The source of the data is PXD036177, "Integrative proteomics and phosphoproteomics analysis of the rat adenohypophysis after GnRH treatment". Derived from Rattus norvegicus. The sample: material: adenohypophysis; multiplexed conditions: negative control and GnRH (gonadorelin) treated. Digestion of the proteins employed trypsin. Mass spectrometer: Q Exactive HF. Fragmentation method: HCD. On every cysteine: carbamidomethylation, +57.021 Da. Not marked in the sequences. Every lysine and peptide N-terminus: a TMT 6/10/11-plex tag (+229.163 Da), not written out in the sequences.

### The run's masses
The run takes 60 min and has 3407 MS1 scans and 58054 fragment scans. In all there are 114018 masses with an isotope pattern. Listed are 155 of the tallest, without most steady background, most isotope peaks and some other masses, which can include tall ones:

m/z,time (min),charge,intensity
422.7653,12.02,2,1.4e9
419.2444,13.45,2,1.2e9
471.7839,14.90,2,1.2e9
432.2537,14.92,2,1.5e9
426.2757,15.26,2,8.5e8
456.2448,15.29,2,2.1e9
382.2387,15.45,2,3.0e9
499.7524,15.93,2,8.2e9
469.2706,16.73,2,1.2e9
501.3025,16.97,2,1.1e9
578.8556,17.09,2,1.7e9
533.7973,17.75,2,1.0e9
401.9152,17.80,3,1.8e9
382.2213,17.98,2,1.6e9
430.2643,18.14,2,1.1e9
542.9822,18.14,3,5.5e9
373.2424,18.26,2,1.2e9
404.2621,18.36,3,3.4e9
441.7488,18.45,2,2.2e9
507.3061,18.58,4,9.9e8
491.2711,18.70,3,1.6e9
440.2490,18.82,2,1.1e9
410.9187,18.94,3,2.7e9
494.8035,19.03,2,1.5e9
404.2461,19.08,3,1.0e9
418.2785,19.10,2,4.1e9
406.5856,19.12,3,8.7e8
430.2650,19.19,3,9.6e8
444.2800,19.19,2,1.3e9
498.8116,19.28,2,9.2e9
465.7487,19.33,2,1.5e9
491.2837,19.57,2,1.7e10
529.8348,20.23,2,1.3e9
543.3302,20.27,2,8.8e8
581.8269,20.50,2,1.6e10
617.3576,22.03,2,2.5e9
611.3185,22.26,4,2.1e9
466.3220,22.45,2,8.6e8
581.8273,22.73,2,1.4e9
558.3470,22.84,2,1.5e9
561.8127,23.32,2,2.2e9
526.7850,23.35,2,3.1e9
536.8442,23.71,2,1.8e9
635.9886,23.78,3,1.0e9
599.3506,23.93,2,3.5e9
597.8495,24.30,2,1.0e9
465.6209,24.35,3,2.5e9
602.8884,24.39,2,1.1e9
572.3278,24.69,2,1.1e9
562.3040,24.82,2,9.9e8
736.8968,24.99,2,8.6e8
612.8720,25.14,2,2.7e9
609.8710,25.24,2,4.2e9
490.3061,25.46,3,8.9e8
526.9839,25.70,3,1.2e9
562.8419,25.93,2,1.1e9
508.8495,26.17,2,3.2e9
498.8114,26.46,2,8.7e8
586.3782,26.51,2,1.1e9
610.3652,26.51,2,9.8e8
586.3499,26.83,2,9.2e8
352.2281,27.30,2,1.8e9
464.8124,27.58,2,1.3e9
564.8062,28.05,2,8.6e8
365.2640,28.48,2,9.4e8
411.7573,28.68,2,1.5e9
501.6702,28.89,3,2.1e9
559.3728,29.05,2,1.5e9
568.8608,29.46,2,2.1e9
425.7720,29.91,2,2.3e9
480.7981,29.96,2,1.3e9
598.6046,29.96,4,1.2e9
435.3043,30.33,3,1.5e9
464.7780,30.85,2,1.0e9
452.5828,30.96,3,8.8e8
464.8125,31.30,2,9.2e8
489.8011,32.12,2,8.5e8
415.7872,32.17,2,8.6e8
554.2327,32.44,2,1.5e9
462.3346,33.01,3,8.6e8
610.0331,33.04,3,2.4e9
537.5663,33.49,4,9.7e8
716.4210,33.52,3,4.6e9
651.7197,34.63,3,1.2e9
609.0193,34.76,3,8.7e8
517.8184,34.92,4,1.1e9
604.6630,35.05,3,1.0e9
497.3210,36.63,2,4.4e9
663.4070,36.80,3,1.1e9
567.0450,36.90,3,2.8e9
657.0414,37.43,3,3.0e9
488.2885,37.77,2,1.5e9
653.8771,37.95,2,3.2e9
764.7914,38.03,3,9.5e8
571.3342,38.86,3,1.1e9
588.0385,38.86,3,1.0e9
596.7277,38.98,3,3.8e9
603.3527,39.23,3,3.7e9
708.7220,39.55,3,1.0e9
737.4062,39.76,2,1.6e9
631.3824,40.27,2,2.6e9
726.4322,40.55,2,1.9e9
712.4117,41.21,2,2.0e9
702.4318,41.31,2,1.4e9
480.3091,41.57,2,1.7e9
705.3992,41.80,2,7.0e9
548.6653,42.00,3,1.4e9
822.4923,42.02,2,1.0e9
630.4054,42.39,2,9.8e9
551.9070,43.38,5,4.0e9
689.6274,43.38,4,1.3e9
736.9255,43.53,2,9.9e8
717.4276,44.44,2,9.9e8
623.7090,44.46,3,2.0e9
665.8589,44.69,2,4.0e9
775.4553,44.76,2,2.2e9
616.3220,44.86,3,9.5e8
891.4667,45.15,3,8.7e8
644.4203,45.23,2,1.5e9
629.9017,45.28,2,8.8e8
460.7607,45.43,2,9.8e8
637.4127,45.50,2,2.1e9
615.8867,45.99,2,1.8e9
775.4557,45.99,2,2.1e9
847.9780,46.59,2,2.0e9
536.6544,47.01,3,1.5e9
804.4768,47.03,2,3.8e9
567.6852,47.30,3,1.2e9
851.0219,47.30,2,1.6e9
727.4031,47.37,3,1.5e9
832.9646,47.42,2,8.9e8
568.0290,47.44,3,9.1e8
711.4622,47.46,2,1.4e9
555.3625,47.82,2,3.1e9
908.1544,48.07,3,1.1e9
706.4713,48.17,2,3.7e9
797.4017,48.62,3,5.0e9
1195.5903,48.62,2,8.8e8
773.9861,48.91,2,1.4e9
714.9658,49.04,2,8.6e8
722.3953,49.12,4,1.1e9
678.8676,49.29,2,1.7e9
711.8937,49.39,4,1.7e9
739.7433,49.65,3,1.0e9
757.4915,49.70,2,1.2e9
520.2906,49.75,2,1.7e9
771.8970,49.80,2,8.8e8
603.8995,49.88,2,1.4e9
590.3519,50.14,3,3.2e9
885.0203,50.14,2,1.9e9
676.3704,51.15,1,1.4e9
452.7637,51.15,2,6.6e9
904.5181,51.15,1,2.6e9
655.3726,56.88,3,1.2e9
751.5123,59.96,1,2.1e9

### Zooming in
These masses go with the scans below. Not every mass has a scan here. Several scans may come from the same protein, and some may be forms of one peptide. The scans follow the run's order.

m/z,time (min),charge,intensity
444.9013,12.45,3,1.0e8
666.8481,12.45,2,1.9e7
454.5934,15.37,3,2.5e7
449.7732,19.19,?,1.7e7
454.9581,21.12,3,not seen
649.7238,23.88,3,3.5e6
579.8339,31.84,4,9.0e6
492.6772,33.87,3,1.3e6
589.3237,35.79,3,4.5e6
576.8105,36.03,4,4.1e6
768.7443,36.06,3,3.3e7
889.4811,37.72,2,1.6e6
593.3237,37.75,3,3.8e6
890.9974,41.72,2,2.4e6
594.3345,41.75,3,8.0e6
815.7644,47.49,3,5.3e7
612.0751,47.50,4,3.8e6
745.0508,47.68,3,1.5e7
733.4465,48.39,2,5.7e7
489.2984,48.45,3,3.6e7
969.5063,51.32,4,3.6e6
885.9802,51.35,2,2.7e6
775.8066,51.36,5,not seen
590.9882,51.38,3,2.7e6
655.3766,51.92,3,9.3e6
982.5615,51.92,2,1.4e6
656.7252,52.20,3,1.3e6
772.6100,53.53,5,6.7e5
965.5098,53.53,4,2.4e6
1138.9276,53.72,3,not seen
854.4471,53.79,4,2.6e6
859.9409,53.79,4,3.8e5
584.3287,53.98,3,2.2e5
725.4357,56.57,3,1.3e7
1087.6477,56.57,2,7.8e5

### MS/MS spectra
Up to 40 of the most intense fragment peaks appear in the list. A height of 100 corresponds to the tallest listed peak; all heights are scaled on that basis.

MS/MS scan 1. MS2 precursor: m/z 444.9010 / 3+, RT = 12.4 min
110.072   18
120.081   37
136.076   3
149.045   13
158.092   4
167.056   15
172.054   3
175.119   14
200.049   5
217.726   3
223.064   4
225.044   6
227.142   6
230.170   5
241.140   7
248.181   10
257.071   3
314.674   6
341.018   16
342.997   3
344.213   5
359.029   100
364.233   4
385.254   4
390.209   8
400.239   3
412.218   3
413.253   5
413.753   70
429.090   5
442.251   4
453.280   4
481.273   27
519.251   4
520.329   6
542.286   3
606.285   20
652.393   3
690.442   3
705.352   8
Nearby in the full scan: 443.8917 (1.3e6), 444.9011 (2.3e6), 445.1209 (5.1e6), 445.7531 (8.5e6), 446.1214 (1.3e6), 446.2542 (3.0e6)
Ion assignments: imm. H = 110.072; imm. F = 120.081; y1-NH3 = 158.092; y1 = 175.119; tag ion = 230.170; b2++ = 241.140; b3++ = 314.674; b1 = 344.213; y4 = 390.209; a2 = 453.280; b2 = 481.273; y5 = 519.251; y6 = 606.285; y7 = 705.352
Sequences that fit: {"NHFVSEAGSR": "confident, 99%"}

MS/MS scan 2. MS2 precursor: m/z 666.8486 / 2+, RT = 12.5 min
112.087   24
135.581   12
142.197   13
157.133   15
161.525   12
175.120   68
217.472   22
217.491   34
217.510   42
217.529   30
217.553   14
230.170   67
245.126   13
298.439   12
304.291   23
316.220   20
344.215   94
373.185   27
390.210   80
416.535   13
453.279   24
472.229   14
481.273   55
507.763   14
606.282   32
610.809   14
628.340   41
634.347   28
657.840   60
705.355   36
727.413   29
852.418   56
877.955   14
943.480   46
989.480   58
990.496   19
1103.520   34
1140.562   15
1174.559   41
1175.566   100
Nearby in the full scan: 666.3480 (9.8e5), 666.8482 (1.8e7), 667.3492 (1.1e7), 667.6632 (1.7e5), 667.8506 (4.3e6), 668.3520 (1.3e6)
The same neutral mass as scan 1, at another charge and at about the same time. Recurring here: scan 1's b1, b2, y1, y4, y6 and y7.
Ion assignments: imm. R-NH3 = 112.087; y1 = 175.120; tag ion = 230.170; y2-NH3 = 245.126; a1 = 316.220; b1 = 344.215; y4-NH3 = 373.185; y4 = 390.210; a2 = 453.279; b2 = 481.273; b7++ = 507.763; y6 = 606.282; b3 = 628.340; p-H2O++ = 657.840; y7 = 705.355; b4 = 727.413; y8 = 852.418; b6 = 943.480; y9 = 989.480; b9-H2O = 1140.562
Sequences that fit: {"NHFVSEAGSR": "confident, 99%"}

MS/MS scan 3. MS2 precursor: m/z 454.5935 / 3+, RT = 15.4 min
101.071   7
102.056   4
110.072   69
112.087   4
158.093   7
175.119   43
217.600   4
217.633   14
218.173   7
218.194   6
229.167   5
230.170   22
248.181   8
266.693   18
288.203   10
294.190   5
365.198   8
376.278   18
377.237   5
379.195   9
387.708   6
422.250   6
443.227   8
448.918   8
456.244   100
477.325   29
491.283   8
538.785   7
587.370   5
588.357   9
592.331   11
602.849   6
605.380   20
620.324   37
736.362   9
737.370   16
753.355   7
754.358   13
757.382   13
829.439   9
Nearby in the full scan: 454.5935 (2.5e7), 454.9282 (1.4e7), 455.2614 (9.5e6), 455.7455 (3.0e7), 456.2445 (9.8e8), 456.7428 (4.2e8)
Ion assignments: imm. Q = 101.071; imm. E = 102.056; imm. H = 110.072; tag ion = 230.170; y3-H2O++ = 294.190; y1 = 376.278; b1 = 377.237; b4++ = 379.195; b5++ = 443.227; p-NH3+++ = 448.918; y2 = 477.325; b2 = 491.283; y3-H2O = 587.370; y3-NH3 = 588.357; a3 = 592.331; y3 = 605.380; b3 = 620.324; b4 = 757.382
Sequences that fit: {"FNEHQTK": "confident, 99%"}

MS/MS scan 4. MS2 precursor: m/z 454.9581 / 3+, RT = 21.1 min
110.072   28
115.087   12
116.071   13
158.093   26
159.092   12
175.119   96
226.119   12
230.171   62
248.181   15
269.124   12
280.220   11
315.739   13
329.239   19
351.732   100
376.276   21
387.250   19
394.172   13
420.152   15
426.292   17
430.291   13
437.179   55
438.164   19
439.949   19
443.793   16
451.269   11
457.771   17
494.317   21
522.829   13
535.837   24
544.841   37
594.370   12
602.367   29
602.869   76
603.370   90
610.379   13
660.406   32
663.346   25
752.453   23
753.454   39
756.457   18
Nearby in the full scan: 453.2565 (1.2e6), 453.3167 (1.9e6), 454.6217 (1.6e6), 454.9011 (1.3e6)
Ion assignments: y1-NH3 = 158.093; y1 = 175.119; tag ion = 230.171; b2++ = 351.732; b3++ = 387.250; b4++ = 443.793; b5++ = 494.317; b6-H2O++ = 535.837; b6++ = 544.841; b7++ = 594.370; y6 = 660.406
Sequences that fit: {"KDAITTVR at M+1": "confident, 99%"}

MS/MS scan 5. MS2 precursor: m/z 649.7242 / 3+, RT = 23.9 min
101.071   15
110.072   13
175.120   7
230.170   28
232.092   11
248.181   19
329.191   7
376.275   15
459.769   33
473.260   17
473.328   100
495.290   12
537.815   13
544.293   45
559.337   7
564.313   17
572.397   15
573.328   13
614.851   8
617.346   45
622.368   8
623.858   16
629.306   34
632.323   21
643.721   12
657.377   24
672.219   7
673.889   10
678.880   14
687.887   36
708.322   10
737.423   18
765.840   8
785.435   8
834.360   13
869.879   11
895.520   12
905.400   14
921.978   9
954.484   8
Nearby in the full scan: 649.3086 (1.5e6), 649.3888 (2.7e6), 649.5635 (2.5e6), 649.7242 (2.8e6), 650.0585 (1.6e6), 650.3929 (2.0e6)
Ion assignments: imm. Q = 101.071; tag ion = 230.170; y1 = 376.275; b4++ = 459.769; y2 = 473.328; b6++ = 537.815; y3 = 572.397; b7++ = 573.328; b8-H2O++ = 614.851; b8++ = 623.858; p-NH3+++ = 643.721; b9-H2O++ = 678.880; b9++ = 687.887; b10++ = 737.423
Sequences that fit: {"KSEDVGATQVPK at M+1": "confident, 99%"}

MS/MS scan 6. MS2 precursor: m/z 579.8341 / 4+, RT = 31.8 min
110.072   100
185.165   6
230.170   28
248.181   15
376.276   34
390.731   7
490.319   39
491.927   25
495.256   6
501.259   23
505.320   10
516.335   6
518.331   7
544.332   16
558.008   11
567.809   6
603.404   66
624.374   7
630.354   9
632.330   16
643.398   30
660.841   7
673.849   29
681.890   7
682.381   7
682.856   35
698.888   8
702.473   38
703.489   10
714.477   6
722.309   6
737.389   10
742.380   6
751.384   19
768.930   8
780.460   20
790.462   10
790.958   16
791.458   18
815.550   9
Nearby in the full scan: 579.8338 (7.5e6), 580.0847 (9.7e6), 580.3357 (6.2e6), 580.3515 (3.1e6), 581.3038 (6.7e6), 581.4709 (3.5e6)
Ion assignments: imm. H = 110.072; tag ion = 230.170; y1 = 376.276; b5++ = 390.731; y2 = 490.319; b11+++ = 501.259; a3 = 516.335; y7-H2O++ = 518.331; b3 = 544.332; b8++ = 567.809; y3 = 603.404; b9++ = 632.330; b4 = 643.398; b10-H2O++ = 673.849; b10++ = 682.856; y4 = 702.473; internal PQEETH = 722.309; b11-H2O++ = 742.380; b11++ = 751.384; y11++ = 768.930; b5 = 780.460; y5 = 815.550
Sequences that fit: {"SNIVHPQEETHLVLNK": "confident, 99%"}

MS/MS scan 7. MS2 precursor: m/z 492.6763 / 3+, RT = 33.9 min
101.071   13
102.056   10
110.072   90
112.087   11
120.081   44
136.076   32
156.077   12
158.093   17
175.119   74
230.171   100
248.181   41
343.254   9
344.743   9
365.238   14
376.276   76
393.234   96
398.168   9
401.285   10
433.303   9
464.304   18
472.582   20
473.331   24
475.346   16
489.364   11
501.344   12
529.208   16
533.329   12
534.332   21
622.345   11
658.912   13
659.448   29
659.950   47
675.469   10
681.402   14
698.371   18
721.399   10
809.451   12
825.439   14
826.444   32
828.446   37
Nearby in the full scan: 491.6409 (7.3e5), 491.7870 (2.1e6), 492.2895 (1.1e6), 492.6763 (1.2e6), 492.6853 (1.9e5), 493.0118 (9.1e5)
Ion assignments: tag ion = 230.171; b2++ = 344.743; y1 = 376.276; b3++ = 401.285; y2 = 475.346; b5++ = 501.344; y4 = 675.469
Sequences that fit: {"KTLSLVK": "probable, 90%"}

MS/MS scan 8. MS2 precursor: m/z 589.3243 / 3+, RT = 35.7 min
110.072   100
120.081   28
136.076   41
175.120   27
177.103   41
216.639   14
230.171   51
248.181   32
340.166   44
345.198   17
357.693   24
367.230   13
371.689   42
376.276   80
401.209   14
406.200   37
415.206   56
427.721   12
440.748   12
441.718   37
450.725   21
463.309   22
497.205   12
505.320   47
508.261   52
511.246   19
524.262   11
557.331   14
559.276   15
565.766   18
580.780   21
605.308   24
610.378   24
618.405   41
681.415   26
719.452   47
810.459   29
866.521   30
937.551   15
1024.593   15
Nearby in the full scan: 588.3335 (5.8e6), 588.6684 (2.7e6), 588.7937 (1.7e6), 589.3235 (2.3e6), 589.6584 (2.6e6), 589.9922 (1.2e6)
Ion assignments: imm. H = 110.072; imm. F = 120.081; imm. Y = 136.076; tag ion = 230.171; b1 = 345.198; b4++ = 371.689; y1 = 376.276; b5-H2O++ = 406.200; b5++ = 415.206; b6-H2O++ = 441.718; b6++ = 450.725; y2 = 505.320; b2 = 508.261; b7++ = 524.262; b3 = 605.308; y3 = 618.405; y4 = 719.452; y5 = 866.521; y6 = 937.551; y7 = 1024.593
Sequences that fit: {"DYPHSAFTLEK": "confident, 99%"}

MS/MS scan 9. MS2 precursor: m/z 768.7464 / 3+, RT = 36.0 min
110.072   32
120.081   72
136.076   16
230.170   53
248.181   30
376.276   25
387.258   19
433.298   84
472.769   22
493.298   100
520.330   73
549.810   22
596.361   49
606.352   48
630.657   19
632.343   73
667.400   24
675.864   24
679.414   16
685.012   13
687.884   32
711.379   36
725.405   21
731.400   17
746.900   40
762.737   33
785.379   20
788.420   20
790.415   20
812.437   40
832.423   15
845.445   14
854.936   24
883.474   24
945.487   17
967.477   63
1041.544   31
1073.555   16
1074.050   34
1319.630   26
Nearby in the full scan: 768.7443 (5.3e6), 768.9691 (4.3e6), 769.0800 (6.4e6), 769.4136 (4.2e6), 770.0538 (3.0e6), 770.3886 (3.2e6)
Ion assignments: imm. Y = 136.076; tag ion = 230.170; y1 = 376.276; b2++ = 387.258; y2 = 433.298; b4++ = 493.298; y3 = 596.361; b6++ = 632.343; b7++ = 675.864; b8++ = 711.379; y4 = 725.405; b9++ = 746.900; p-H2O+++ = 762.737; b10++ = 790.415; y5 = 812.437; b11++ = 854.936; y6 = 883.474; y8 = 1041.544; y10 = 1319.630
Sequences that fit: {"WKPDYDSAASEYGK": "confident, 98%"}

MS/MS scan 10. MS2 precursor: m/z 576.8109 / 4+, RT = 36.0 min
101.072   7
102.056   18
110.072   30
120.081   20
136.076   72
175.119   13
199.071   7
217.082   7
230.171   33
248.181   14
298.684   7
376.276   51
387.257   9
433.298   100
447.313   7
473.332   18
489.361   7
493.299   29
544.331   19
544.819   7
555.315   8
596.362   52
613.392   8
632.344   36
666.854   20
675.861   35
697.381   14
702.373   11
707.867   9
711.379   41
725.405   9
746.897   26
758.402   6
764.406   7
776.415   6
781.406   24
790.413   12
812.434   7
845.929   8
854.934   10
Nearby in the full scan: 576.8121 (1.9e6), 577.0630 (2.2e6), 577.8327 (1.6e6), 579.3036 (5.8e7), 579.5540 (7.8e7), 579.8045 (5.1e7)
The same neutral mass as scan 9, in a different charge state and at about the same time. Recurring here: that scan's b9++, b10++, b11++, y1, y2, y3, y4 and y5.
Ion assignments: imm. E = 102.056; imm. Y = 136.076; internal SE-H2O = 199.071; internal SE = 217.082; tag ion = 230.171; y3++ = 298.684; y1 = 376.276; b2++ = 387.257; y2 = 433.298; b4++ = 493.299; y3 = 596.362; b6++ = 632.344; b7-H2O++ = 666.854; b7++ = 675.861; b8-H2O++ = 702.373; b8++ = 711.379; y4 = 725.405; b9++ = 746.897; b10-H2O++ = 781.406; b10++ = 790.413; y5 = 812.434; b11-H2O++ = 845.929; b11++ = 854.934
Sequences that fit: {"WKPDYDSAASEYGK": "confident, 99%"}

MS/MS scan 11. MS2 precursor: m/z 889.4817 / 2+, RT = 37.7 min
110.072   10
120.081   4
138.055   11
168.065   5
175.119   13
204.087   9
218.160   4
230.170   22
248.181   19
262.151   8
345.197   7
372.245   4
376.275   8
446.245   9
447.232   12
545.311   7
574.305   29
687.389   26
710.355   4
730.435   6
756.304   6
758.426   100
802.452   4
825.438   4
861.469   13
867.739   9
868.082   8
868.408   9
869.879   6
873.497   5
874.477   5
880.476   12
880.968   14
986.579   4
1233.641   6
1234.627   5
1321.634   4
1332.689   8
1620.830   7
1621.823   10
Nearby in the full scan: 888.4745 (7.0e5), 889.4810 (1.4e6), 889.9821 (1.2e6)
Ion assignments: y1 = 175.119; tag ion = 230.170; y2 = 262.151; b2 = 446.245; b3 = 545.311; b6 = 802.452; b7 = 873.497; p-H2O++ = 880.476; p-NH3++ = 880.968; b8 = 986.579; y12 = 1233.641
Sequences that fit: {"SEVGSLALQSVSESR": "confident, 99%"}

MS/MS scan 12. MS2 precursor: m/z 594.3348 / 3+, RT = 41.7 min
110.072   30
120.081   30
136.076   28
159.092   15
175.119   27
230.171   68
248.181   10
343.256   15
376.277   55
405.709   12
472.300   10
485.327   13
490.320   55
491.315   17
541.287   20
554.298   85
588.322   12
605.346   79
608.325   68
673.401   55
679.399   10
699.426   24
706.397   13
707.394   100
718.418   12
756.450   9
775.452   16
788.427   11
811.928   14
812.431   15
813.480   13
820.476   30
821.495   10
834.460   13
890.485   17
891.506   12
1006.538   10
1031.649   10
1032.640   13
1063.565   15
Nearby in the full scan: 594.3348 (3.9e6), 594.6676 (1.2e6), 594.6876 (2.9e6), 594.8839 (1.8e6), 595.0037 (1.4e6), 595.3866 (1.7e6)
Ion assignments: imm. Y = 136.076; tag ion = 230.171; y1 = 376.277; y2 = 490.320; y3 = 605.346; b3 = 608.325; a4 = 679.399; b4 = 707.394; y5 = 775.452; b5 = 820.476; y6 = 890.485; b7 = 1006.538; b8 = 1063.565
Sequences that fit: {"YSQVLAN(+0.98)GLDNK": "confident, 99%"}

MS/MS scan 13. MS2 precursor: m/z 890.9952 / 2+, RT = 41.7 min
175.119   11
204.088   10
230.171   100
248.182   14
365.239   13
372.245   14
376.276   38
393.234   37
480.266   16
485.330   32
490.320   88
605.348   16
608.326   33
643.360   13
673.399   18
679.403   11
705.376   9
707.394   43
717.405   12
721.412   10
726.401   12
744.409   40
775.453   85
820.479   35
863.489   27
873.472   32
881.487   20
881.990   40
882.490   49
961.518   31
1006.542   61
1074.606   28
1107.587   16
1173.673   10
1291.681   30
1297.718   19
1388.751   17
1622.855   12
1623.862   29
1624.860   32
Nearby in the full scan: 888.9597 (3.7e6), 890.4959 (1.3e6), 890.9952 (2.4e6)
Same neutral mass as scan 12, at another charge and at about the same time. The peaks in common include scan 12's b3, b4, b5, b7, y1, y2, y3 and y5.
Ion assignments: tag ion = 230.171; a1 = 365.239; y1 = 376.276; b1 = 393.234; b2 = 480.266; y2 = 490.320; y3 = 605.348; b3 = 608.326; a4 = 679.403; b4 = 707.394; y5 = 775.453; b5 = 820.479; p-H2O++ = 881.990; p-NH3++ = 882.490; y7 = 961.518; b7 = 1006.542; y8 = 1074.606; y9 = 1173.673; b10 = 1291.681; y11 = 1388.751
Sequences that fit: {"YSQVLAN(+0.98)GLDNK": "confident, 99%"}

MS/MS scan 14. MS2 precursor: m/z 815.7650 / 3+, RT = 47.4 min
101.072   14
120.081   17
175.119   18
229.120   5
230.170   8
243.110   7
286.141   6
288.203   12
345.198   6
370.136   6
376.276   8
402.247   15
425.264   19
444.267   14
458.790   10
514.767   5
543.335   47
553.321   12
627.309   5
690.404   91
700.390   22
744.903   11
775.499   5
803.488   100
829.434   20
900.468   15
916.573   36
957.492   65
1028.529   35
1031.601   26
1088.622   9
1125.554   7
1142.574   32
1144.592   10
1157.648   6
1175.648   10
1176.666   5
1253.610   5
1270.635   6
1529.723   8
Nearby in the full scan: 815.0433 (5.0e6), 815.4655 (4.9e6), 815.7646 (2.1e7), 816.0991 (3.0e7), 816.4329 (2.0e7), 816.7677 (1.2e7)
Ion assignments: imm. Q = 101.072; imm. F = 120.081; y1 = 175.119; internal ID = 229.120; tag ion = 230.170; internal QN = 243.110; internal IDG = 286.141; y2 = 288.203; b1 = 345.198; y3 = 425.264; b2 = 444.267; y9++ = 514.767; b3 = 543.335; y4 = 553.321; y11-NH3++ = 627.309; b4 = 690.404; y5 = 700.390; b5 = 803.488; y6 = 829.434; y7 = 900.468; b6 = 916.573; y8 = 957.492; y9 = 1028.529; b7 = 1031.601; b8 = 1088.622; y10-NH3 = 1125.554; y10 = 1142.574; b9-H2O = 1157.648; b9 = 1175.648; y11-NH3 = 1253.610; y11 = 1270.635; y14 = 1529.723
Sequences that fit: {"DVVFLIDGSQNAGAEFQHIR": "confident, 99%"}

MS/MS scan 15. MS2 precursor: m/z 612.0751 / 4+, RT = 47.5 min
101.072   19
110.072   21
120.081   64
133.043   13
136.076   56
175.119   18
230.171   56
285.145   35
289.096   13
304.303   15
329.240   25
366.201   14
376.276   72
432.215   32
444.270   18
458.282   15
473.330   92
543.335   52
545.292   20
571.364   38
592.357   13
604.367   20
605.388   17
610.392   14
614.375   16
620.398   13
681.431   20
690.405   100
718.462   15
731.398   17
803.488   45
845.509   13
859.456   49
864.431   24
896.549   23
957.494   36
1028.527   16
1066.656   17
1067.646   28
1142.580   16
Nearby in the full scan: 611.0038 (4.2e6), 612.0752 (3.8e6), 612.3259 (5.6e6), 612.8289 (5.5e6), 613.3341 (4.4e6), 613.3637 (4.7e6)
The same neutral mass as scan 14, in a different charge state and at about the same time. The peaks in common include scan 14's b2, b3, b4, b5, y1, y8, y9 and y10.
Ion assignments: imm. Q = 101.072; imm. H = 110.072; imm. F = 120.081; y1 = 175.119; tag ion = 230.171; b2 = 444.270; b3 = 543.335; b4 = 690.405; b5 = 803.488; y8 = 957.494; y9 = 1028.527; y10 = 1142.580
Sequences that fit: {"DVVFLIDGSQNAGAEFQHIR": "probable, 90%"}

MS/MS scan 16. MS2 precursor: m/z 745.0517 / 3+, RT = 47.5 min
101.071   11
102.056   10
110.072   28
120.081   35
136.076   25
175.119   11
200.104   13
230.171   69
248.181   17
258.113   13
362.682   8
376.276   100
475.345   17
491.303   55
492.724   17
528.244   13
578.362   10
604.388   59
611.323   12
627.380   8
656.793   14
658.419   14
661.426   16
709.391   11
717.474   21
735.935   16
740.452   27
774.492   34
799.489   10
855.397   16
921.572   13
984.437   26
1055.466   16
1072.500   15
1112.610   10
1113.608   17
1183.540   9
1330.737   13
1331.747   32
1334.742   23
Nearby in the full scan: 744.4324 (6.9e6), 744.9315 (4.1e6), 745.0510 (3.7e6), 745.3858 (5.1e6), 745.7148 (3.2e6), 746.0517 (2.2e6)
Ion assignments: imm. Q = 101.071; imm. E = 102.056; imm. F = 120.081; imm. Y = 136.076; internal AQ = 200.104; tag ion = 230.171; y1 = 376.276; y2 = 491.303; y3 = 604.388; y4 = 717.474; y5 = 774.492; b5 = 855.397; b6 = 984.437; b7 = 1055.466; b8 = 1183.540
Sequences that fit: {"YM(+15.99)SPMEAQEFGILDK": "probable, 95%"}

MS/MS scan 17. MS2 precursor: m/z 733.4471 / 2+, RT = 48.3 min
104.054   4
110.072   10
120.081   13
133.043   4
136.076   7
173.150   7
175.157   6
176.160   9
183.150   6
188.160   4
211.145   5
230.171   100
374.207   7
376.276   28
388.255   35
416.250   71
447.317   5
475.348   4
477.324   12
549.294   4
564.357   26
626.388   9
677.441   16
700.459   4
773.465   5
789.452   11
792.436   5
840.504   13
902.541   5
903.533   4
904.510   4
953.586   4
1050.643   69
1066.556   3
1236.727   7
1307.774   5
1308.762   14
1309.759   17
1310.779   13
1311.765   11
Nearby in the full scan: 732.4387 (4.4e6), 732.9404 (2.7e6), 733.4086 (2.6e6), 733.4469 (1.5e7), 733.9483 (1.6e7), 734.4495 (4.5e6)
Ion assignments: imm. Y = 136.076; internal PL-CO = 183.150; internal PL = 211.145; tag ion = 230.171; internal PLY = 374.207; y1 = 376.276; a1 = 388.255; b1 = 416.250; y2 = 477.324; y3 = 564.357; b3 = 626.388; y4 = 677.441; b4 = 789.452; y5 = 840.504; b5 = 902.541; y6 = 953.586; y7 = 1050.643
Sequences that fit: {"WPLYLSTK": "confident, 99%"}

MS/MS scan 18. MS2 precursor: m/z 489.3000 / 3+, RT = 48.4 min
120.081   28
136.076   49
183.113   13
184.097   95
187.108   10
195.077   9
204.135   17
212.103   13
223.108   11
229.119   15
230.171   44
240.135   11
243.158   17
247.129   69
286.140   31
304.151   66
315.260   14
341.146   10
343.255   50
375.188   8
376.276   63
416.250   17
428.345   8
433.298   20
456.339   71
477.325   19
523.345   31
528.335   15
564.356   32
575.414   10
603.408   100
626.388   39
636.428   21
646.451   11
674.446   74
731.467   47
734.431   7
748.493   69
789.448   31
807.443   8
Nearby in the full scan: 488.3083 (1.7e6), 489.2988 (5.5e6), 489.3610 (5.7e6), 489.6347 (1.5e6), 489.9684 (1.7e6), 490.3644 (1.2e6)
The same neutral mass as scan 17, in a different charge state and at about the same time. Shared peaks include scan 17's b1, b3, b4, y1, y2 and y3.
Ion assignments: imm. Y = 136.076; tag ion = 230.171; y1 = 376.276; b1 = 416.250; y2 = 477.325; y3 = 564.356; b3 = 626.388; b4 = 789.448
Sequences that fit: {"WPLYLSTK": "confident, 99%"}

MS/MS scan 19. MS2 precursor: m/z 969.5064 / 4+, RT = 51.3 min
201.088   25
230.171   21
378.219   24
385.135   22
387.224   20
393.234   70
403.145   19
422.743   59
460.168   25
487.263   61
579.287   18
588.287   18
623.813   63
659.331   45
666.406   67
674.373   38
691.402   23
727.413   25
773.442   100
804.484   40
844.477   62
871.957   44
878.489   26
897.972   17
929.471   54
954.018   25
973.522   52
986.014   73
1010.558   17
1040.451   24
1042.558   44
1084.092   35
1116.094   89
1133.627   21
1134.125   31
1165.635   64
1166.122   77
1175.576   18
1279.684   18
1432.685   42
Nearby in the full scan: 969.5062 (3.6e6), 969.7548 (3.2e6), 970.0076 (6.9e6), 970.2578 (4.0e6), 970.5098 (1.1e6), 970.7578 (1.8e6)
Ion assignments: internal AE = 201.088; tag ion = 230.171; b1 = 393.234; internal AESD = 403.145; y6 = 666.406; b4 = 674.373; y11++ = 727.413; b5 = 773.442; b6 = 844.477; y14++ = 871.957; y8 = 878.489; y15++ = 929.471; y16-CH4SO++ = 954.018; b7 = 973.522; y16++ = 986.014; y17-CH4SO++ = 1010.558; y17++ = 1042.558; y18-CH4SO++ = 1084.092; y18++ = 1116.094; y19-CH4SO++ = 1133.627; y19-CH4SO++ isotope = 1134.125; y19++ = 1165.635; b9 = 1175.576; y21++ = 1279.684; b12 = 1432.685
Sequences that fit: {"YPPSVAESDAADIVFLIDSSDAM(+15.99)KPDGIAHIR": "confident, 99%"}

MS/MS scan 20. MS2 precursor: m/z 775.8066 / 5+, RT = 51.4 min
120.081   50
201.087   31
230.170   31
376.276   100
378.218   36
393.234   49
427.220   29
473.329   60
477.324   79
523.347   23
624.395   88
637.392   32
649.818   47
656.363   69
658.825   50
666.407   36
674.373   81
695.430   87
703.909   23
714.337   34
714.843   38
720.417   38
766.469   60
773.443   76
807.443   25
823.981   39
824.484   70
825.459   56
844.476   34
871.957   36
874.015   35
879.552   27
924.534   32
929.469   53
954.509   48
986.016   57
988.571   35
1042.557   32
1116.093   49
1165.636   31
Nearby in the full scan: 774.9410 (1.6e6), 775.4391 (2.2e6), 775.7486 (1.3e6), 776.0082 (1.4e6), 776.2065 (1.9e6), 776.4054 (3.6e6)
The same neutral mass as scan 19, in a different charge state and at about the same time. Shared peaks include that scan's b6, y6, y14++, y15++, y16++, y17++, y18++ and y19++.
Ion assignments: imm. F = 120.081; tag ion = 230.170; b1 = 393.234; b4-H2O = 656.363; y6 = 666.407; b4 = 674.373; b5 = 773.443; b6 = 844.476; y14++ = 871.957; y15++ = 929.469; y16++ = 986.016; y17++ = 1042.557; y18++ = 1116.093; y19++ = 1165.636
Sequences that fit: {"YPPSVAESDAADIVFLIDSSDAM(+15.99)KPDGIAHIR": "probable, 90%"}

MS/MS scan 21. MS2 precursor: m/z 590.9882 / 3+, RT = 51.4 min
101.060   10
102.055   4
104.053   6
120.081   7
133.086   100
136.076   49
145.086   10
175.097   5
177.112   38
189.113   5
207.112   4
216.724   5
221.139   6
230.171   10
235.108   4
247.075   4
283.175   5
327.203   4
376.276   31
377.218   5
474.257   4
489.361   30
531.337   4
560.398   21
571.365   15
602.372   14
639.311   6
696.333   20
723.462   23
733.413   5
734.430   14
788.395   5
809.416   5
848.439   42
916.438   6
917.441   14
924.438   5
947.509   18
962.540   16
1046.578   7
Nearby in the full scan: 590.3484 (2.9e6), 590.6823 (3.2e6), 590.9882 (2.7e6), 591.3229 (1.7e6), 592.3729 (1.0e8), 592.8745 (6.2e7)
Ion assignments: imm. E = 102.055; imm. F = 120.081; imm. Y = 136.076; y3++ = 189.113; tag ion = 230.171; y3 = 377.218; b3 = 571.365; y5 = 639.311; y6 = 696.333; b4 = 734.430; y7 = 809.416; y8 = 924.438; b6 = 962.540
Sequences that fit: {"LVEYLDIGFDTTR": "confident, 99%"}
Looks chimeric with: TVTAMDVVYALK (3+), giving y1 = 376.276; y2 = 489.361; b3 = 531.337; y3 = 560.398; b4 = 602.372; y4 = 723.462; b5 = 733.413; b6 = 848.439; b7 = 947.509; b8 = 1046.578

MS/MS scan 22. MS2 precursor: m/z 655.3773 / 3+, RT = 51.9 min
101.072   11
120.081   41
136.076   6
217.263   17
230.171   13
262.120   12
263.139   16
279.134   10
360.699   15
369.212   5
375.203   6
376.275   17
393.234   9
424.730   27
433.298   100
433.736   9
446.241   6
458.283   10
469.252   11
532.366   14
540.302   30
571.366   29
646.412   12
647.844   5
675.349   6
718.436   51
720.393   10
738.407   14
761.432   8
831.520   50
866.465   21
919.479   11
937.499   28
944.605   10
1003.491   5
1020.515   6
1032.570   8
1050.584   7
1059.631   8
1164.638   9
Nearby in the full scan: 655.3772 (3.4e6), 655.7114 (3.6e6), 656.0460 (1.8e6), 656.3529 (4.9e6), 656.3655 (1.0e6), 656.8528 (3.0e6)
Ion assignments: imm. F = 120.081; tag ion = 230.171; y1 = 376.275; y2 = 433.298; b2 = 458.283; y3 = 532.366; b3 = 571.366; y4 = 646.412; b4 = 718.436; y5 = 761.432; b5 = 831.520; b6 = 944.605; y8-NH3 = 1003.491; y8 = 1020.515; b7 = 1059.631
Sequences that fit: {"DIIFLLDGSDNVGK": "confident, 99%"}

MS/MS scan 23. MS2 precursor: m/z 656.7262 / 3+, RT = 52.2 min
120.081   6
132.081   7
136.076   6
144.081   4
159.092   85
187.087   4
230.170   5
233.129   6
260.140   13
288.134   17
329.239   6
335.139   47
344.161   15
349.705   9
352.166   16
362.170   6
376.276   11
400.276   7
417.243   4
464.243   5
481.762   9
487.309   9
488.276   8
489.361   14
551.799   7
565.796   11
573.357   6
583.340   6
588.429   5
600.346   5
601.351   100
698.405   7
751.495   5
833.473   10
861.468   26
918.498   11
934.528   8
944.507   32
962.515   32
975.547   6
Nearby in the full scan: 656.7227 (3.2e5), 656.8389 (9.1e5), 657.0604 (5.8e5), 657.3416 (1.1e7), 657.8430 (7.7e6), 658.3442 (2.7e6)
Ion assignments: imm. Y = 136.076; tag ion = 230.170; y1 = 376.276; y2 = 489.361; y3 = 588.429; y4 = 751.495; b7 = 975.547
Sequences that fit: {"QVYIGNALEYVLK": "probable, 90%"}

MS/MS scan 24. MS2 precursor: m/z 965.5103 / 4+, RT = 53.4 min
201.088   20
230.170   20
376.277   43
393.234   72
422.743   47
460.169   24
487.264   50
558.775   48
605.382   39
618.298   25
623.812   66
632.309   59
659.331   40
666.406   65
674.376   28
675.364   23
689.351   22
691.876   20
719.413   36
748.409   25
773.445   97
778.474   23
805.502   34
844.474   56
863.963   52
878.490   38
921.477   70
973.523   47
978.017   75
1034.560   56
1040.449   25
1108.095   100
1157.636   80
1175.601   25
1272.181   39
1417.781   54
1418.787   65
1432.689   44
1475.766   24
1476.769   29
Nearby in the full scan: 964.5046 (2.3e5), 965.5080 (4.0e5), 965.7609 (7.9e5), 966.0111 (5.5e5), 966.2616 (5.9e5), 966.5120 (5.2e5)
Compared with scan 19, this peptide measures about 15.98 Da lighter. Shared peaks include scan 19's b4, b5, b6, b7, b9, b12, y6 and y8. Moved by the same mass, divided by the ion's charge: scan 19's y11++ to 719.413, y14++ to 863.963, y15++ to 921.477, y16++ to 978.017, y17++ to 1034.560.
Ion assignments: internal AE = 201.088; tag ion = 230.170; b1 = 393.234; y6 = 666.406; b4 = 674.376; y11++ = 719.413; b5 = 773.445; b6 = 844.474; y14++ = 863.963; y8 = 878.490; y15++ = 921.477; b7 = 973.523; y16++ = 978.017; y17++ = 1034.560; y18++ = 1108.095; y19++ = 1157.636; b9 = 1175.601; b12 = 1432.689
Sequences that fit: {"YPPSVAESDAADIVFLIDSSDAMKPDGIAHIR": "confident, 99%"}

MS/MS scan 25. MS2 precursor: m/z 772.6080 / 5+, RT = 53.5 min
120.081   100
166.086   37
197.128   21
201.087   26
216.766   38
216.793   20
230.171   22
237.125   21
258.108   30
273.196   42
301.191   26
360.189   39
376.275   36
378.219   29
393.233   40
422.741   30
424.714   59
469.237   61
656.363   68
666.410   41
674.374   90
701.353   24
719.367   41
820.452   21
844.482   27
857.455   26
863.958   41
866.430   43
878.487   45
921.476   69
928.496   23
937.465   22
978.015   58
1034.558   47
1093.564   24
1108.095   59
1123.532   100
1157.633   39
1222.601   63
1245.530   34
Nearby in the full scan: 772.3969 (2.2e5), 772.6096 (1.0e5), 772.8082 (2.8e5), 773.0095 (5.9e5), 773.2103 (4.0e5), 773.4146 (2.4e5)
Same neutral mass as scan 24, at another charge and at about the same time. Recurring here: that scan's y6, y8, y14++, y15++, y16++, y17++, y18++ and y19++.
Ion assignments: imm. F = 120.081; internal AE = 201.087; tag ion = 230.171; internal DAA = 258.108; b1 = 393.233; b4-H2O = 656.363; y6 = 666.410; b4 = 674.374; y13++ = 820.452; b6 = 844.482; y14++ = 863.958; y8 = 878.487; y15++ = 921.476; y16++ = 978.015; y17++ = 1034.558; y18++ = 1108.095; y19++ = 1157.633
Sequences that fit: {"YPPSVAESDAADIVFLIDSSDAMKPDGIAHIR": "probable, 90%"}

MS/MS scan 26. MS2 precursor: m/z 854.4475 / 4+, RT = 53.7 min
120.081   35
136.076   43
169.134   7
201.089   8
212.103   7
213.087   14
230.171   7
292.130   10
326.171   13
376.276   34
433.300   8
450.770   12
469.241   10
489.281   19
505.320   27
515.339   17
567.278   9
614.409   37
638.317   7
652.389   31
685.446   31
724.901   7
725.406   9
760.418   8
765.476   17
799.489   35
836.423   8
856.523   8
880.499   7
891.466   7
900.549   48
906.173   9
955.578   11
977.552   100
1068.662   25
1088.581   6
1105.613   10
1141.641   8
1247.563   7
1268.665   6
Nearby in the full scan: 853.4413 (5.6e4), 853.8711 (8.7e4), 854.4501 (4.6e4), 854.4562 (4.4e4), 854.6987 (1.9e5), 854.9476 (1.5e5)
Ion assignments: imm. F = 120.081; imm. Y = 136.076; internal EA = 201.089; internal PD = 213.087; tag ion = 230.171; internal YQ = 292.130; internal PVE = 326.171; y1 = 376.276; y6++ = 489.281; y2 = 505.320; b3 = 515.339; internal PSGPVE = 567.278; b4 = 614.409; y3 = 652.389; b5 = 685.446; y4 = 765.476; b6 = 799.489; y5 = 880.499; y6 = 977.552; y7-NH3 = 1088.581; y7 = 1105.613; b10 = 1141.641; y8 = 1268.665
Sequences that fit: {"VSVVANTPSGPVEAFDFAEYQPDLFEK": "confident, 99%"}

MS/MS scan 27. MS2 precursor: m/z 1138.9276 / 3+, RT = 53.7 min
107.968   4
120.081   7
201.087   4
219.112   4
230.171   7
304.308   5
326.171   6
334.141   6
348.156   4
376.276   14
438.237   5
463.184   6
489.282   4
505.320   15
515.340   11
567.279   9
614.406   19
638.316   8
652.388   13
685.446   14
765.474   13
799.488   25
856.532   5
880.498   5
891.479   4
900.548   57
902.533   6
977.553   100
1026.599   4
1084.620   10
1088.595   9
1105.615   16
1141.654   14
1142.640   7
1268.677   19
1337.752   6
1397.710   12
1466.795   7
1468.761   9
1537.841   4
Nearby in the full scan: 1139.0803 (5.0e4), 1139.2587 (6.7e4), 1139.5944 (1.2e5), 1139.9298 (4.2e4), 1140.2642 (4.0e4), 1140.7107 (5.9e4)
Same neutral mass as scan 26, at another charge and at about the same time. The peaks in common include scan 26's y2, y3, y4, y5, y6, y6++, y7 and y8.
Ion assignments: imm. F = 120.081; internal EA = 201.087; internal AF = 219.112; tag ion = 230.171; internal PVE = 326.171; internal AFD = 334.141; internal EAF = 348.156; y1 = 376.276; internal PSGPV = 438.237; internal EAFD = 463.184; y6++ = 489.282; y2 = 505.320; b3 = 515.340; internal PSGPVE = 567.279; b4 = 614.406; y3 = 652.388; b5 = 685.446; y4 = 765.474; b6 = 799.488; y5 = 880.498; b7 = 900.548; y6 = 977.553; b9 = 1084.620; y7-NH3 = 1088.595; y7 = 1105.615; b10 = 1141.654; y8 = 1268.677; b12 = 1337.752; y9 = 1397.710; b13 = 1466.795; y10 = 1468.761; b14 = 1537.841
Sequences that fit: {"VSVVANTPSGPVEAFDFAEYQPDLFEK": "confident, 99%"}

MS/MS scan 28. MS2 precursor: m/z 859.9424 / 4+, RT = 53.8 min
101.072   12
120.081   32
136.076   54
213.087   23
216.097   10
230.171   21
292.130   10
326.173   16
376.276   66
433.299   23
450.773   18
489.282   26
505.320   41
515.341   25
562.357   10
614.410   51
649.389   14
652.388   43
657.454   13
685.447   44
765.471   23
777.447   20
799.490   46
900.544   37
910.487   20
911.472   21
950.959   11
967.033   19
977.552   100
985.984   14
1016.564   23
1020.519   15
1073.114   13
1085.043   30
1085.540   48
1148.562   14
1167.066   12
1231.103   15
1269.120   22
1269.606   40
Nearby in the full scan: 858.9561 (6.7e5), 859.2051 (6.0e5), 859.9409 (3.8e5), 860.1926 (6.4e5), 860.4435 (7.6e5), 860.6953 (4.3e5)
Ion assignments: imm. Q = 101.072; imm. F = 120.081; imm. Y = 136.076; internal PD = 213.087; internal NT = 216.097; tag ion = 230.171; internal YQ = 292.130; internal PVE = 326.173; y1 = 376.276; y6++ = 489.282; y2 = 505.320; b3 = 515.341; b4 = 614.410; y3 = 652.388; a5 = 657.454; b5 = 685.447; y4 = 765.471; b6 = 799.490; b7 = 900.544; y6 = 977.552; y14++ = 985.984; y17++ = 1148.562; y20++ = 1269.120
Sequences that fit: {"VSVVANTPSGPVEAFDFAEYQPDLFEK plus a sodium ion in place of a proton (+21.982 Da), site not determined": "possible, 40%"}

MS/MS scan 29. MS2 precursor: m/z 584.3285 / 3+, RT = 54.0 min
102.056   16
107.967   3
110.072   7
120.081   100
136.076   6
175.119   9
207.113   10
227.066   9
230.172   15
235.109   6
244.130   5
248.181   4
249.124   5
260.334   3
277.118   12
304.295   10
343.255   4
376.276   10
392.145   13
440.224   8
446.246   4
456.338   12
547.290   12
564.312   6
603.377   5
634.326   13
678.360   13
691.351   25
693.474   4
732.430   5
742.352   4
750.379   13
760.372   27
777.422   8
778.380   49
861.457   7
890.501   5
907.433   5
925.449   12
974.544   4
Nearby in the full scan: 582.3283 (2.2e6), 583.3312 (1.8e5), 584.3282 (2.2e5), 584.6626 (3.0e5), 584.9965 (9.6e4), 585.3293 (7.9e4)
Ion assignments: imm. E = 102.056; imm. F = 120.081; y1 = 175.119; tag ion = 230.172; b1 = 343.255; b2 = 456.338; y4-NH3 = 547.290; y4 = 564.312; b3 = 603.377; y5 = 678.360; b4 = 732.430; y6 = 777.422; b5 = 861.457; y7 = 890.501; b6 = 974.544
Sequences that fit: {"LLM(+15.99)EELVNFIER": "confident, 99%"}

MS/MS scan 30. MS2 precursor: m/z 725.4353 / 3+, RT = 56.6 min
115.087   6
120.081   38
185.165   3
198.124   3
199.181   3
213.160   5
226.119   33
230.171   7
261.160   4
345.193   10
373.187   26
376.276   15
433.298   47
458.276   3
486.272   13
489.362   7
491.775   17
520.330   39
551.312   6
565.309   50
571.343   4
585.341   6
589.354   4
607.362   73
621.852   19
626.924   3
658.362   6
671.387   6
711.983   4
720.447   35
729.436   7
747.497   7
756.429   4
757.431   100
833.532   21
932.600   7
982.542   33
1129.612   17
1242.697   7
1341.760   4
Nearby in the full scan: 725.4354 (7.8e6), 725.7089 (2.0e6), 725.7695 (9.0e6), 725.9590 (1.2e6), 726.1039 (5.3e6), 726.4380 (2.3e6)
Ion assignments: imm. F = 120.081; internal LV-CO = 185.165; internal PQ-CO = 198.124; internal LV = 213.160; internal PQ = 226.119; tag ion = 230.171; internal FL = 261.160; internal PQF = 373.187; y1 = 376.276; y2 = 433.298; internal PQFL = 486.272; y3 = 520.330; internal PQFLV = 585.341; y4-H2O = 589.354; y4 = 607.362; b4 = 658.362; y5 = 720.447; a5 = 729.436; b5 = 757.431; y6 = 833.532; y7 = 932.600; b7 = 982.542; b8 = 1129.612; b9 = 1242.697; b10 = 1341.760
Sequences that fit: {"IEEGVPQFLVLISSGK": "confident, 99%"}

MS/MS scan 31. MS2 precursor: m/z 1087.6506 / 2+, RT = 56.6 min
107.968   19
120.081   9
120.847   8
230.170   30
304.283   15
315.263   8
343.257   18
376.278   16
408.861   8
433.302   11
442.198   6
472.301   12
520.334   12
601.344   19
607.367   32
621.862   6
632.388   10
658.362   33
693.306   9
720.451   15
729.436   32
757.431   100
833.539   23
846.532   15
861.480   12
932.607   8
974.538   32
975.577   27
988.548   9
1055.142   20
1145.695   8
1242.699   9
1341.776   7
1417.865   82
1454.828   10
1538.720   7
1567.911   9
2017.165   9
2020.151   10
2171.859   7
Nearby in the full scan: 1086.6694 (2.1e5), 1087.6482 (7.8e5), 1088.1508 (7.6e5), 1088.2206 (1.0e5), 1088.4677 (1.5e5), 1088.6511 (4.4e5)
The same neutral mass as scan 30, at another charge and at about the same time. The peaks in common include scan 30's b10, y1, y2, y3, y4, y5, y6 and y7.
Ion assignments: imm. F = 120.081; tag ion = 230.170; a1 = 315.263; b1 = 343.257; y1 = 376.278; y2 = 433.302; b2 = 472.301; y3 = 520.334; b3 = 601.344; y4 = 607.367; b4 = 658.362; y5 = 720.451; a5 = 729.436; b5 = 757.431; y6 = 833.539; y7 = 932.607; b9 = 1242.699; b10 = 1341.776; y11 = 1417.865; b11 = 1454.828; b12 = 1567.911
Sequences that fit: {"IEEGVPQFLVLISSGK": "confident, 99%"}

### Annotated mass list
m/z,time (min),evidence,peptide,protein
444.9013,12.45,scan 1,NHFVSEAGSR,Col6a3
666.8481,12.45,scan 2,NHFVSEAGSR,Col6a3
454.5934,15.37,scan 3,FNEHQTK,Col6a3
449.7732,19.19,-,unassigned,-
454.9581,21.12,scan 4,KDAITTVR at M+1,Col6a3
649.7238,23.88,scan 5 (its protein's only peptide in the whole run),KSEDVGATQVPK at M+1,Zdbf2 (rests on one peptide)
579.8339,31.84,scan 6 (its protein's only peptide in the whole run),SNIVHPQEETHLVLNK,Zdbf2 (rests on one peptide)
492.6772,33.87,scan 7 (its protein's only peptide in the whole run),KTLSLVK,Ergic2 (rests on one peptide)
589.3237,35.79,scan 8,DYPHSAFTLEK,Nab1
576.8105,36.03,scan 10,WKPDYDSAASEYGK,Napg
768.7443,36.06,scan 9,WKPDYDSAASEYGK,Napg
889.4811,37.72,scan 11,SEVGSLALQSVSESR,Nab1
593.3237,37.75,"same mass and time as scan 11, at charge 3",SEVGSLALQSVSESR,Nab1
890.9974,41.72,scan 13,YSQVLAN(+0.98)GLDNK,Rps18
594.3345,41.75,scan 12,YSQVLAN(+0.98)GLDNK,Rps18
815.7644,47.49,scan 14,DVVFLIDGSQNAGAEFQHIR,Col6a3
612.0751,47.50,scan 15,DVVFLIDGSQNAGAEFQHIR,Col6a3
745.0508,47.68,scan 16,YM(+15.99)SPMEAQEFGILDK,Clpp
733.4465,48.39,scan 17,WPLYLSTK,Idh2 (or a close relative)
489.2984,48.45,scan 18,WPLYLSTK,Idh2 (or a close relative)
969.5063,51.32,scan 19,YPPSVAESDAADIVFLIDSSDAM(+15.99)KPDGIAHIR,Col6a3
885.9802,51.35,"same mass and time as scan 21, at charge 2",LVEYLDIGFDTTR,Col6a3
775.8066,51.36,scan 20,YPPSVAESDAADIVFLIDSSDAM(+15.99)KPDGIAHIR,Col6a3
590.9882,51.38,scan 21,LVEYLDIGFDTTR,Col6a3
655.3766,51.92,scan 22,DIIFLLDGSDNVGK,Col6a3
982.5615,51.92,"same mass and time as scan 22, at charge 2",DIIFLLDGSDNVGK,Col6a3
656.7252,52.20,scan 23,QVYIGNALEYVLK,Col6a3
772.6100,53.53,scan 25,YPPSVAESDAADIVFLIDSSDAMKPDGIAHIR,Col6a3
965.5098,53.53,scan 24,YPPSVAESDAADIVFLIDSSDAMKPDGIAHIR,Col6a3
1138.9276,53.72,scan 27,VSVVANTPSGPVEAFDFAEYQPDLFEK,Col6a3
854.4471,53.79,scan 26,VSVVANTPSGPVEAFDFAEYQPDLFEK,Col6a3
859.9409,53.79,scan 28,VSVVANTPSGPVEAFDFAEYQPDLFEK + a sodium ion in place of a proton (+21.982 Da) (site open) (only a guess),"Col6a3, if the peptide is right"
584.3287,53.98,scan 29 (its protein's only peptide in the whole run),LLM(+15.99)EELVNFIER,Ints9 (rests on one peptide)
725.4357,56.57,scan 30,IEEGVPQFLVLISSGK,Col6a3
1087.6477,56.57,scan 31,IEEGVPQFLVLISSGK,Col6a3

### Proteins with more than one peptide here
- Scans 1, 2, 3, 4, 14, 15, 19, 20, 21, 22, 23, 24, 25, 26, 27, 30 and 31: 10 peptides of Collagen alpha-3(VI) chain (Col6a3, A0A8I6AHL9). These scans cover residues 506-513, 639-652, 890-896, 1231-1250, 1256-1268, 1307-1319, 1330-1345, 1423-1454, 1726-1735 and 1884-1910 of its 3316 residues. Scan 28 may belong here too.
- Scans 5 and 6: 2 peptides of Zinc finger, DBF-type containing 2 (Zdbf2, D4A582). These scans cover residues 332-347 and 2129-2140 of its 2376 residues.
- Scans 8 and 11: 2 peptides of NGFI-A-binding protein 1 (Nab1, Q62722). These scans cover residues 144-158 and 464-474 of its 485 residues.